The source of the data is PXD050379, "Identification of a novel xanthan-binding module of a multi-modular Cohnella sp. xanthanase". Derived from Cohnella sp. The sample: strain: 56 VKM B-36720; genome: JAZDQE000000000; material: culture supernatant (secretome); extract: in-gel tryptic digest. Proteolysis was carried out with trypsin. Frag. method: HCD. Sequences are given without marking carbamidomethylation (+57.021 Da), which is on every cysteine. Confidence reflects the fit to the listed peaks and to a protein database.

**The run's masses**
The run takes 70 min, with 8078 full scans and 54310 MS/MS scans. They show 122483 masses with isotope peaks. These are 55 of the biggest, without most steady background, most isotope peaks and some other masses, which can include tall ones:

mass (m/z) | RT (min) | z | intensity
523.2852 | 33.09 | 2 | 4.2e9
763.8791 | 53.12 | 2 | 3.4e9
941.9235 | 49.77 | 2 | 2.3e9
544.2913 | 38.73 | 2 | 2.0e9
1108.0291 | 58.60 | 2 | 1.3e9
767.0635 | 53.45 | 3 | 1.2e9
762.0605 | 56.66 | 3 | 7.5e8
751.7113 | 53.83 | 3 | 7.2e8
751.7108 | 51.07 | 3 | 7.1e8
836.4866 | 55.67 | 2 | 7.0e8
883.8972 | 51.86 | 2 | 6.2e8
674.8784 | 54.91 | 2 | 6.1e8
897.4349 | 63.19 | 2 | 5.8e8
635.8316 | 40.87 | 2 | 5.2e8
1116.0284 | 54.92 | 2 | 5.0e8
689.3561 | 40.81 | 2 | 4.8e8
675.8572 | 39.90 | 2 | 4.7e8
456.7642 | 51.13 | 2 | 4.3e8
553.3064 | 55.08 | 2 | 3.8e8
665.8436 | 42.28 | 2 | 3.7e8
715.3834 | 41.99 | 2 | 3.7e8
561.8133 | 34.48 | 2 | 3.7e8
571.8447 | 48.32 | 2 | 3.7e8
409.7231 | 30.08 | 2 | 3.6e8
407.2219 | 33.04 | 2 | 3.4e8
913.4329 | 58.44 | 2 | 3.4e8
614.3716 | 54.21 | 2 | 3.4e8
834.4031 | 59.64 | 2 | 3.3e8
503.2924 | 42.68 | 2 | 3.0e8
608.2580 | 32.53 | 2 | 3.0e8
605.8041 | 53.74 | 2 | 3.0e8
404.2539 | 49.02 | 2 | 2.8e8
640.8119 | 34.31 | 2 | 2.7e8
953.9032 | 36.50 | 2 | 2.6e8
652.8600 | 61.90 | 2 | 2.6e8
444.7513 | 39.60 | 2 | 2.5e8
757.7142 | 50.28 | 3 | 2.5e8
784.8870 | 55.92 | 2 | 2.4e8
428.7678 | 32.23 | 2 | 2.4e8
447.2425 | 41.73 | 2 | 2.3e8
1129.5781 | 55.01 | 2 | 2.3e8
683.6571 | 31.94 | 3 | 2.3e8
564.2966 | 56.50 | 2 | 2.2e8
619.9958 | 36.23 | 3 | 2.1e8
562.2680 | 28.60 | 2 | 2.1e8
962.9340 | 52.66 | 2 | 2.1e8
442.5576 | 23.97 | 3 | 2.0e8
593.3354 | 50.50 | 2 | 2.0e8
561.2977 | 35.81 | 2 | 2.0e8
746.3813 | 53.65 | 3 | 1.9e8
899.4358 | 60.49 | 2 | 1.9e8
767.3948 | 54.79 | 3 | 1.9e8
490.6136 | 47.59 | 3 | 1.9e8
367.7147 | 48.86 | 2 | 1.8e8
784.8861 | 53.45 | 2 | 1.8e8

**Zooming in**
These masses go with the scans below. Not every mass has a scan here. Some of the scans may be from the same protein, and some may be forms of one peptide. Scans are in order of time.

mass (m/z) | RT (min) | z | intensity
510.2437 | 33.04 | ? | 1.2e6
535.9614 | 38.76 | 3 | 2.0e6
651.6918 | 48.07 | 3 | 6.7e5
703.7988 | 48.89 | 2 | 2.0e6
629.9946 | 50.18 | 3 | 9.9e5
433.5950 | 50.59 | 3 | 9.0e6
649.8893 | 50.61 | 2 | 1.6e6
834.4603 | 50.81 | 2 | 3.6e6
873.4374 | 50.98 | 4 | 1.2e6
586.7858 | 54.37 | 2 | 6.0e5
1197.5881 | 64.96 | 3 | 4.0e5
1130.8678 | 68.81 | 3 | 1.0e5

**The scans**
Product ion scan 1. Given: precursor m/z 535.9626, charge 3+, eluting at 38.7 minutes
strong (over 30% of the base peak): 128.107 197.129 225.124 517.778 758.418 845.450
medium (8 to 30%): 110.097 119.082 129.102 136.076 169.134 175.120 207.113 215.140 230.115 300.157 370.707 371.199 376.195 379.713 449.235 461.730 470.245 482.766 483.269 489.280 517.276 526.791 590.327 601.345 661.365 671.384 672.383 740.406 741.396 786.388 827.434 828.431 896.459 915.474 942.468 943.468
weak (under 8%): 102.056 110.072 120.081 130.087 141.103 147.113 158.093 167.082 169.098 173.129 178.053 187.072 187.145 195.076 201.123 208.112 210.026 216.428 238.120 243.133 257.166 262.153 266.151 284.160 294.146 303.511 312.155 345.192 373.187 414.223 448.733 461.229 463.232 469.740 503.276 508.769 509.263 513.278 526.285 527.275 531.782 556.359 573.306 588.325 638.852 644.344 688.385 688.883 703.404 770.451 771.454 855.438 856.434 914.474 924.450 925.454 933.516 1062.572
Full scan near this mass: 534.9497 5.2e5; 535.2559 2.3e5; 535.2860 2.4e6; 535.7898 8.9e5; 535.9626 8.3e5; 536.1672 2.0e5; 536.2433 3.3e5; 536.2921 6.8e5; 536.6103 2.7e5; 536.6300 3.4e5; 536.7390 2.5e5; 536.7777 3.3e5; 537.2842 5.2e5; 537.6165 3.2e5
Assignment: TQVTIEYVDGKPVR picked at isotope +1
Est. probability: 0.90
Competing matches: none close
Source protein: S-adenosylmethionine synthase (metK, A0ABT6TUT0, Cohnella hashimotonis)
Annotation: 175.120: y1 | 556.359: y5 | 671.384: y6 | 770.451: y7 | 933.516: y8 | 1062.572: y9 | 531.782: y9²⁺ | 588.325: y10²⁺ | 638.852: y11²⁺ | 688.385: y12²⁺ | 230.115: b2 | 158.093: y1-NH3 | 257.166: y2-NH3 | 312.155: b3-NH3 | 526.285: b5-NH3 | 102.056: E immonium | 136.076: Y immonium | 672.383: y6 M+1 | 688.883: y12²⁺ M+1 | 771.454: y7 M+1

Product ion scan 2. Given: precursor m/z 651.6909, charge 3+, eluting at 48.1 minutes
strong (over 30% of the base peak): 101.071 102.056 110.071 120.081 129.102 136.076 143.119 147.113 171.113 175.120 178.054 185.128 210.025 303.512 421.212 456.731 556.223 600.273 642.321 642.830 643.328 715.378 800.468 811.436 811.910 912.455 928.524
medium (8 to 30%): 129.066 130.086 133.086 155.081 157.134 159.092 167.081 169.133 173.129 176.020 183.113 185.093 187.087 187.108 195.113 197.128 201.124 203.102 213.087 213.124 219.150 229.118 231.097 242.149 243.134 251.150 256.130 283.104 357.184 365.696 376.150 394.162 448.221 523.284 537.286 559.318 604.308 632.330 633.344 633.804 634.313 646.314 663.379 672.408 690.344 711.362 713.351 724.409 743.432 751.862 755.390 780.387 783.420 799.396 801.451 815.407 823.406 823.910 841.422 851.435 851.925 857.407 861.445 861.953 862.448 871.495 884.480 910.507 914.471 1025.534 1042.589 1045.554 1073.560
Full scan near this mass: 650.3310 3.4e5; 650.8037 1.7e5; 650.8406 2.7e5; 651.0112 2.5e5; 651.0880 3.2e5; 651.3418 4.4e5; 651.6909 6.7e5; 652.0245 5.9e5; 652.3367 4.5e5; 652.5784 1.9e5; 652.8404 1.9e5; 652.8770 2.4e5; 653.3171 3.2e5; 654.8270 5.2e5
Assignment: ERGGAELQAIGAGALNQAVK
Est. probability: 0.99
Competing matches: none close
Source protein: Stage V sporulation protein S (KB449_14240, A0ABT6TIK9, Cohnella hashimotonis)
Annotation: 147.113: y1 | 559.318: y5 | 672.408: y6 | 743.432: y7 | 800.468: y8 | 871.495: y9 | 928.524: y10 | 600.273: b6 | 713.351: b7 | 357.184: b7²⁺ | 841.422: b8 | 421.212: b8²⁺ | 912.455: b9 | 456.731: b9²⁺ | 1025.534: b10 | 129.102: y1-H2O | 130.086: y1-NH3 | 823.406: b8-H2O | 448.221: b9-NH3²⁺ | 632.330: b14-H2O²⁺ | 102.056: a1 | 242.149: int AIG | 101.071: Q immonium

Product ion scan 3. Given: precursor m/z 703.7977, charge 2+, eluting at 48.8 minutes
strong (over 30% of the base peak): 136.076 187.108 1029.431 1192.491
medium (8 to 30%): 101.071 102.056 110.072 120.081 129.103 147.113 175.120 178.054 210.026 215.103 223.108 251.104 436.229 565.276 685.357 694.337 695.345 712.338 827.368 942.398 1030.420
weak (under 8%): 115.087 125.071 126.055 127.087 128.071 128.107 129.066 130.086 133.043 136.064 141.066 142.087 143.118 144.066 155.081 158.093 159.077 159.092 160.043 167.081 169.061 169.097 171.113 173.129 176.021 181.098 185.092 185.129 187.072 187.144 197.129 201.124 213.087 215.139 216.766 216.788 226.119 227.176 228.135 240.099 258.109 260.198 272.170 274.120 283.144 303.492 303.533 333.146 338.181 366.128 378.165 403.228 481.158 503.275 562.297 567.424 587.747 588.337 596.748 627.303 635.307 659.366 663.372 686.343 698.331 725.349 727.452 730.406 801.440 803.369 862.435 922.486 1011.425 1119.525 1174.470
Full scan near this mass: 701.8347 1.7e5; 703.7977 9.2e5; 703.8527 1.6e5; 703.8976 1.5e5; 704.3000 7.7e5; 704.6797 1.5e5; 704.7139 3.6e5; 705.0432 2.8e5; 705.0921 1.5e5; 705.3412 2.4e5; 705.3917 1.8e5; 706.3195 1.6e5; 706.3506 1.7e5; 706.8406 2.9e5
Assignment: DVYSDDFEGGFR
Est. probability: 0.99
Competing matches: none close
Source protein: Spore coat protein D (KB449_09060, A0ABT6TE55, Cohnella hashimotonis)
Annotation: 175.120: y1 | 436.229: y4 | 565.276: y5 | 712.338: y6 | 827.368: y7 | 942.398: y8 | 1029.431: y9 | 1192.491: y10 | 596.748: y10²⁺ | 215.103: b2 | 378.165: b3 | 158.093: y1-NH3 | 694.337: y6-H2O | 1011.425: y9-H2O | 1174.470: y10-H2O | 587.747: y10-H2O²⁺ | 187.108: a2 | 159.077: int EG-CO | 169.061: int EG-H2O | 187.072: int EG | 223.108: int YS-CO | 251.104: int YS | 366.128: int YSD | 481.158: int YSDD | 102.056: E immonium | 120.081: F immonium | 136.076: Y immonium

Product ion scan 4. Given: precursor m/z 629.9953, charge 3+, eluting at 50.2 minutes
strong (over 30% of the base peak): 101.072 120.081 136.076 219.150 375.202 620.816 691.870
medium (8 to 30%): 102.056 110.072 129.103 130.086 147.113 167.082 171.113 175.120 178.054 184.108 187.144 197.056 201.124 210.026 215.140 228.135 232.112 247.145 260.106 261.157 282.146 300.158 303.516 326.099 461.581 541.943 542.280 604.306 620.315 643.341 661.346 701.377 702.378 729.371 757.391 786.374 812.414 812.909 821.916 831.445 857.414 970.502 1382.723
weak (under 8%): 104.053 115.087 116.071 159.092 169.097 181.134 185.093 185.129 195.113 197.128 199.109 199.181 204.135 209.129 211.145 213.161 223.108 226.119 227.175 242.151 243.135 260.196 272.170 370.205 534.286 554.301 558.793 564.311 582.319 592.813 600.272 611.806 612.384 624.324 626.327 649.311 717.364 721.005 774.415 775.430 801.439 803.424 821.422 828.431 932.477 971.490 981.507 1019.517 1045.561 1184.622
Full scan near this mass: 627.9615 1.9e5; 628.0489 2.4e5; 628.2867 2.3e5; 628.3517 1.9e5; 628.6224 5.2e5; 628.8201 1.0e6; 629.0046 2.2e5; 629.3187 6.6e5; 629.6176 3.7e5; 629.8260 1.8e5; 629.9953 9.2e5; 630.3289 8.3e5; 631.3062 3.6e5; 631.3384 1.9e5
Assignment: FVQMPTTILAHDSSVGGK
Est. probability: 0.99
Competing matches: none close
Source protein: 3-dehydroquinate synthase (aroB, A0ABT6TFG4, Cohnella hashimotonis)
Annotation: 147.113: y1 | 204.135: y2 | 261.157: y3 | 534.286: y6 | 649.311: y7 | 786.374: y8 | 857.414: y9 | 970.502: y10 | 1184.622: y12 | 592.813: y12²⁺ | 643.341: y13²⁺ | 1382.723: y14 | 691.870: y14²⁺ | 757.391: y15²⁺ | 821.422: y16²⁺ | 247.145: b2 | 375.202: b3 | 129.103: y1-H2O | 130.086: y1-NH3 | 812.414: y16-H2O²⁺ | 812.909: y16-NH3²⁺ | 219.150: a2 | 624.324: parent-NH3³⁺ | 171.113: int PT-CO | 185.129: int LA | 187.144: int TI-CO | 197.128: int TI-H2O | 199.109: int PT | 199.181: int IL-CO | 215.140: int TI | 227.175: int IL | 228.135: int VQ | 232.112: int QM-CO | 260.106: int QM | 282.146: int PTT-H2O | 300.158: int PTT | 101.072: Q immonium | 104.053: M immonium | 110.072: H immonium | 120.081: F immonium

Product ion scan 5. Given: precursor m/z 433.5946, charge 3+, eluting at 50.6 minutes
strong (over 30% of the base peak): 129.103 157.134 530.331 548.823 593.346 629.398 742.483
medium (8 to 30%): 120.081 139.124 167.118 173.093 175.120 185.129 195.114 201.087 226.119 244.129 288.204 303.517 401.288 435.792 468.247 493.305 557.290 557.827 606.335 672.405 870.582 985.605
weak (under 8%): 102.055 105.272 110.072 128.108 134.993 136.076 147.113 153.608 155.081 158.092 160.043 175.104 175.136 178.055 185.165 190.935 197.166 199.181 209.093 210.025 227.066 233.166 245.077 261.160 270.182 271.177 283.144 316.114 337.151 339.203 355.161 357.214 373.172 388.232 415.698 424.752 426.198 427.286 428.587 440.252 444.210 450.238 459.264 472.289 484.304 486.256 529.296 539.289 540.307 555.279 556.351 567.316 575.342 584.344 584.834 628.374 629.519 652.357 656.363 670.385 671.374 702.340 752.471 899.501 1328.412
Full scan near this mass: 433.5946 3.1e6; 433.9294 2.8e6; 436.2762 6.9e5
Assignment: IAEDKLVELIR
Est. probability: 0.99
Competing matches: none close
Source protein: S-adenosylmethionine synthase (metK, A0ABT6TUT0, Cohnella hashimotonis)
Annotation: 175.120: y1 | 288.204: y2 | 401.288: y3 | 530.331: y4 | 629.398: y5 | 742.483: y6 | 870.582: y7 | 435.792: y7²⁺ | 985.605: y8 | 493.305: y8²⁺ | 557.827: y9²⁺ | 593.346: y10²⁺ | 185.129: b2 | 557.290: b5 | 670.385: b6 | 158.092: y1-NH3 | 271.177: y2-NH3 | 484.304: y8-H2O²⁺ | 548.823: y9-H2O²⁺ | 584.344: y10-H2O²⁺ | 584.834: y10-NH3²⁺ | 167.118: b2-H2O | 157.134: a2 | 529.296: a5 | 173.093: int AE-CO | 201.087: int AE | 227.066: int ED-H2O | 244.129: int DK | 245.077: int ED | 316.114: int AED | 355.161: int EDK-H2O | 357.214: int DKL | 373.172: int EDK | 444.210: int AEDK | 486.256: int EDKL | 102.055: E immonium

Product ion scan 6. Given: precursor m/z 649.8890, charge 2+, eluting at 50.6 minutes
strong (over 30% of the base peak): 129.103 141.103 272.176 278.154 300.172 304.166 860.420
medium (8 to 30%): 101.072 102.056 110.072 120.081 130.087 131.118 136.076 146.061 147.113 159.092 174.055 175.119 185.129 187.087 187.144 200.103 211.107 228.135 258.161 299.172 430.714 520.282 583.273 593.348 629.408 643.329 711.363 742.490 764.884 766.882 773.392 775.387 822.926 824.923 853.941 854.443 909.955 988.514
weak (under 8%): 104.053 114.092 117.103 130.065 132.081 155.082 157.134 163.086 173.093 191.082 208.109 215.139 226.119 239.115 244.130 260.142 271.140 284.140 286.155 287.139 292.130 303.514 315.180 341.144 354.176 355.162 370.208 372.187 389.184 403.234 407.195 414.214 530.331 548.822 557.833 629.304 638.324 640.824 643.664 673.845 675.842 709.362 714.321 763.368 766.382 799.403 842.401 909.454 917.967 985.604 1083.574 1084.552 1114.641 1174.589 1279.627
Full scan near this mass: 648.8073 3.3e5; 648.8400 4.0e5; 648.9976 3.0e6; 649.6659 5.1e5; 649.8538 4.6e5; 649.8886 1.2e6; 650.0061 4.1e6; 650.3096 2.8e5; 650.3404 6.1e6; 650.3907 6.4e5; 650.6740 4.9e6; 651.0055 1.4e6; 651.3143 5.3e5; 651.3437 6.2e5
Same neutral mass as scan 5, at another charge and at about the same time. Shared peaks include that scan's b2, y1, y4, y5, y6, y8, y9²⁺ and y10²⁺.
Assignment: IAEDKLVELIR
Est. probability: 0.90
Competing matches: none close
Source protein: S-adenosylmethionine synthase (metK, A0ABT6TUT0, Cohnella hashimotonis)
Annotation: 175.119: y1 | 530.331: y4 | 629.408: y5 | 742.490: y6 | 985.604: y8 | 1114.641: y9 | 557.833: y9²⁺ | 593.348: y10²⁺ | 185.129: b2 | 548.822: y9-H2O²⁺ | 157.134: a2 | 102.056: E immonium

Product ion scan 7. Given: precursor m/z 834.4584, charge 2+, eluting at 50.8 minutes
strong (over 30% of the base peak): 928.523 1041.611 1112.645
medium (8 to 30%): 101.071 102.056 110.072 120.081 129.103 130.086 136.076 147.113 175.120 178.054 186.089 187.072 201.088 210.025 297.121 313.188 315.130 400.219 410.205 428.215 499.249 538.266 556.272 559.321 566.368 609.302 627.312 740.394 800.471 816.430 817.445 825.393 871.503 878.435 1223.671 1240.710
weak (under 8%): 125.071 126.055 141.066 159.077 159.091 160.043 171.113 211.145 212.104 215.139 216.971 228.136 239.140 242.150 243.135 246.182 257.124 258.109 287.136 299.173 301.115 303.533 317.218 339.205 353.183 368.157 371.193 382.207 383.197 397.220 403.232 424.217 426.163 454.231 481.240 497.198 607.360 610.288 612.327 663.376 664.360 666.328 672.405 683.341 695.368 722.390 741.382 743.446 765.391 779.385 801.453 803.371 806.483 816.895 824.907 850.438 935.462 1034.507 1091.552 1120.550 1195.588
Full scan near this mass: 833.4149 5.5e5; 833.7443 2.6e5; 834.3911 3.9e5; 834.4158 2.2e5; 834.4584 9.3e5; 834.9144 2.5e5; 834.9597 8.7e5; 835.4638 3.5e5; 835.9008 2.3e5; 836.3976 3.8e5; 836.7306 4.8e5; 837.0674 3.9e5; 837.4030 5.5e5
Relative to scan 2, this peptide measures about 285.15 Da lighter. Shared peaks include scan 2's y1, y5, y6, y7, y8, y9 and y10. Moved by the same mass: scan 2's b6 to 315.130 (b4 here), b8 to 556.272 (b6 here), b9 to 627.312 (b7 here), b10 to 740.394 (b8 here).
Assignment: GGAELQAIGAGALNQAVK
Est. probability: 0.99
Competing matches: none close
Source protein: Stage V sporulation protein S (KB449_14240, A0ABT6TIK9, Cohnella hashimotonis)
Annotation: 147.113: y1 | 246.182: y2 | 317.218: y3 | 559.321: y5 | 672.405: y6 | 743.446: y7 | 800.471: y8 | 871.503: y9 | 928.523: y10 | 1041.611: y11 | 1112.645: y12 | 1240.710: y13 | 186.089: b3 | 315.130: b4 | 428.215: b5 | 556.272: b6 | 627.312: b7 | 740.394: b8 | 129.103: y1-H2O | 130.086: y1-NH3 | 1223.671: y13-NH3 | 297.121: b4-H2O | 410.205: b5-H2O | 538.266: b6-H2O | 609.302: b7-H2O | 610.288: b7-NH3 | 722.390: b8-H2O | 850.438: b10-H2O | 287.136: a4 | 400.219: a5 | 171.113: int IG | 201.088: int AE | 215.139: int EL-CO | 228.136: int LN | 242.150: int LQ | 243.135: int EL | 257.124: int GAGA | 258.109: int GAE | 299.173: int ALN | 313.188: int LQA | 353.183: int ELQ-H2O | 371.193: int ELQ | 101.071: Q immonium | 102.056: E immonium

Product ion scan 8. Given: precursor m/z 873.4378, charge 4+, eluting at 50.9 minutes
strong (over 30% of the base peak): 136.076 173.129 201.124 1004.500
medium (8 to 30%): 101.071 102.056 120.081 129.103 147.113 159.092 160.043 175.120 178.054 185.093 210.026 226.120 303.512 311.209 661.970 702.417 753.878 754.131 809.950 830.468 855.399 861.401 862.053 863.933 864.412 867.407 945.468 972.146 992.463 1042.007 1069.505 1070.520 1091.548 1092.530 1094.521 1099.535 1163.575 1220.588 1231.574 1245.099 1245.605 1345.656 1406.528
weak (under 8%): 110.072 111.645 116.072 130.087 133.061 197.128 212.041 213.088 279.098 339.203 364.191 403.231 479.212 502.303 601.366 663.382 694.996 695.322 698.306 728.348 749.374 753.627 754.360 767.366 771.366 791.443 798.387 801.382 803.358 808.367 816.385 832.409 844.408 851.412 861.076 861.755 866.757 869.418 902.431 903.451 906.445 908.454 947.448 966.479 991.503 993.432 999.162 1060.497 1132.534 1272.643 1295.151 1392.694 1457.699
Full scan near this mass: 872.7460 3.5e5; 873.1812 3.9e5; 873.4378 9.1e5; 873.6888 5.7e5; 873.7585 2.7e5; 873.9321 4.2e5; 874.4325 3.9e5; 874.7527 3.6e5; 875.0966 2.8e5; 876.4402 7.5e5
Assignment: TVYDPPQTVYEDYYHPQHVEVVQTVEVVR picked at isotope +1
Est. probability: 0.98
Competing matches: none close
Source protein: Spore coat protein D (KB449_09060, A0ABT6TE55, Cohnella hashimotonis)
Annotation: 175.120: y1 | 502.303: y4 | 601.366: y5 | 702.417: y6 | 830.468: y7 | 809.950: y14²⁺ | 1163.575: y19²⁺ | 1245.099: y20²⁺ | 1457.699: y24²⁺ | 972.146: y24³⁺ | 1004.500: y25³⁺ | 201.124: b2 | 364.191: b3 | 479.212: b4 | 801.382: b7 | 902.431: b8 | 1231.574: b20²⁺ | 173.129: a2 | 101.071: Q immonium | 102.056: E immonium | 110.072: H immonium | 136.076: Y immonium | 1245.605: y20²⁺ M+1

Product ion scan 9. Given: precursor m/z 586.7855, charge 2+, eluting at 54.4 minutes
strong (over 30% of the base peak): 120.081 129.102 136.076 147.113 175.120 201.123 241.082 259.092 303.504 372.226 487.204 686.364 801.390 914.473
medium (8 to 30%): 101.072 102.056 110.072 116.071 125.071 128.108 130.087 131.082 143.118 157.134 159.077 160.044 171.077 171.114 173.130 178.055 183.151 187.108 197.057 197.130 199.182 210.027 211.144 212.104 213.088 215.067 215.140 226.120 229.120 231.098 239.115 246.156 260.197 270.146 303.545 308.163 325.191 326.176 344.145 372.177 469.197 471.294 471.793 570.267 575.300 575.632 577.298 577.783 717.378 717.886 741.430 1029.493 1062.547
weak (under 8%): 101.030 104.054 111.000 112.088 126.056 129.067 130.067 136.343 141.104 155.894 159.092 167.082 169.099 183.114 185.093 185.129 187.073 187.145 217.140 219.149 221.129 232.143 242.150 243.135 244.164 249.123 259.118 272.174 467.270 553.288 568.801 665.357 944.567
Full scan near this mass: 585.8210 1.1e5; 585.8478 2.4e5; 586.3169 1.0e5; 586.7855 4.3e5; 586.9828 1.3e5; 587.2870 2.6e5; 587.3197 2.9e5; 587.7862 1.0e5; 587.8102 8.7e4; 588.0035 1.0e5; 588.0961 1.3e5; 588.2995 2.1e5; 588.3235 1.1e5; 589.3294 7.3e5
Assignment: (+42.01)-TDIDVPWER
Est. probability: 0.85
Competing matches: none close
Source protein: S-adenosylmethionine synthase (metK, A0ABT6TUT0, Cohnella hashimotonis)
Annotation: 175.120: y1 | 686.364: y5 | 801.390: y6 | 914.473: y7 | 1029.493: y8 | 259.092: b2 | 372.177: b3 | 487.204: b4 | 570.267: y4-NH3 | 241.082: b2-H2O | 469.197: b4-H2O | 116.071: a1 | 231.098: a2 | 577.783: parent-H2O²⁺ | 344.145: int DID | 102.056: E immonium | 112.088: R-NH3 immonium | 159.092: W immonium

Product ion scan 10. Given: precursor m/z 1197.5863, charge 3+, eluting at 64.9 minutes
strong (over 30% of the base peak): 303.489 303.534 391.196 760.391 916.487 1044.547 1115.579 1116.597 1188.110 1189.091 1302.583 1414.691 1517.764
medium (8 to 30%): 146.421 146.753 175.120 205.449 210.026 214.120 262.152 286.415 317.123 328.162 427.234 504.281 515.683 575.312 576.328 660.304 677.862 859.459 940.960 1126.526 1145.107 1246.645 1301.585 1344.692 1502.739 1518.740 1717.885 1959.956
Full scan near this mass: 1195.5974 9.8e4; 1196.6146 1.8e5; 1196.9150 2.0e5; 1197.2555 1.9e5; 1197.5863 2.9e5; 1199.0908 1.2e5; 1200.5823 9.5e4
Assignment: AKYGFDSTTCAVLTSLNEQSADIAQGVNAAIESR picked at isotope +3
Est. probability: 0.60
Competing matches: AKYGFDSTTCAVLTSLN(+0.98)EQSADIAQGVNAAIESR picked at isotope +2 (confidence 0.25); AKYGFDSTTCAVLTSLNEQ(+0.98)SADIAQGVNAAIESR picked at isotope +2 (confidence 0.10)
The extra dalton could be deamidation or an isotope peak.
Source protein: S-adenosylmethionine synthase (metK, A0ABT6TUT0, Cohnella hashimotonis)
Annotation (top candidate): 175.120: y1 | 262.152: y2 | 391.196: y3 | 504.281: y4 | 575.312: y5 | 760.391: y7 | 859.459: y8 | 916.487: y9 | 1044.547: y10 | 1115.579: y11 | 1301.585: b12 | 1414.691: b13 | 1502.739: y29-NH3²⁺ | 1302.583: b12 M+1

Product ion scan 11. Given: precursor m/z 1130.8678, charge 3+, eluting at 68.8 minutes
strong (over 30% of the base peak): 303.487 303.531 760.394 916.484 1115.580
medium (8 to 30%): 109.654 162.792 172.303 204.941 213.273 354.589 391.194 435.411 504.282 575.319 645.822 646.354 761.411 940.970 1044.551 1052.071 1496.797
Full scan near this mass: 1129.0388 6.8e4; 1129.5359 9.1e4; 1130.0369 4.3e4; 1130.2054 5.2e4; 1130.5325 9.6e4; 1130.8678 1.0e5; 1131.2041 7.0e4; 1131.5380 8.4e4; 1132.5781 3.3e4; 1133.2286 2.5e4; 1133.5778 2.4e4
Assignment: YGFDSTTCAVLTSLN(+0.98)EQSADIAQGVNAAIESR picked at isotope +1
Est. probability: 0.55
Competing matches: YGFDSTTCAVLTSLNEQ(+0.98)SADIAQGVNAAIESR picked at isotope +1 (confidence 0.15); YGFDSTTCAVLTSLNEQSADIAQGVNAAIESR picked at isotope +2 (confidence 0.15)
The extra dalton could be deamidation or an isotope peak.
Source protein: S-adenosylmethionine synthase (metK, A0ABT6TUT0, Cohnella hashimotonis)
Annotation (top candidate): 391.194: y3 | 504.282: y4 | 575.319: y5 | 646.354: y6 | 760.394: y7 | 916.484: y9 | 1044.551: y10 | 1115.580: y11

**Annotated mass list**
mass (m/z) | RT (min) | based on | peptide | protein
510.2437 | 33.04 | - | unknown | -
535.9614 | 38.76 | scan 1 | TQVTIEYVDGKPVR picked at isotope +1 | metK
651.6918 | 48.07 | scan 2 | ERGGAELQAIGAGALNQAVK | Stage V sporulation protein S (A0ABT6TIK9)
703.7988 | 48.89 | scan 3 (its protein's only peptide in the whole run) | DVYSDDFEGGFR | Spore coat protein D (A0ABT6TE55) (rests on one peptide)
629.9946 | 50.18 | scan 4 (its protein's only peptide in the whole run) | FVQMPTTILAHDSSVGGK | aroB (rests on one peptide)
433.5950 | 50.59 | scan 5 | IAEDKLVELIR | metK
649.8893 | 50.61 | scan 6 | IAEDKLVELIR | metK
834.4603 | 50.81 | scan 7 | GGAELQAIGAGALNQAVK | Stage V sporulation protein S (A0ABT6TIK9)
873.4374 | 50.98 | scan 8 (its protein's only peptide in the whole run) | TVYDPPQTVYEDYYHPQHVEVVQTVEVVR picked at isotope +1 | Spore coat protein D (A0ABT6TE55) (rests on one peptide)
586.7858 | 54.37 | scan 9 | (+42.01)-TDIDVPWER | metK
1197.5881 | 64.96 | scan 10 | AKYGFDSTTCAVLTSLNEQSADIAQGVNAAIESR picked at isotope +3 (uncertain) | metK
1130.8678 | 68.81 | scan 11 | YGFDSTTCAVLTSLN(+0.98)EQSADIAQGVNAAIESR picked at isotope +1 (uncertain) | metK

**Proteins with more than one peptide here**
- Scans 1, 5, 6, 9, 10 and 11: 5 peptides of S-adenosylmethionine synthase (metK, A0ABT6TUT0, Cohnella hashimotonis). These scans cover residues 86-119, 183-196, 337-347 and 380-388 of its 401 residues.
- Scans 2 and 7: 2 peptides of Stage V sporulation protein S (KB449_14240, A0ABT6TIK9, Cohnella hashimotonis). These scans cover residues 25-44 of its 86 residues.
- Scans 3 and 8: 2 peptides of Spore coat protein D (KB449_09060, A0ABT6TE55, Cohnella hashimotonis). These scans cover residues 11-39 and 57-68 of its 80 residues.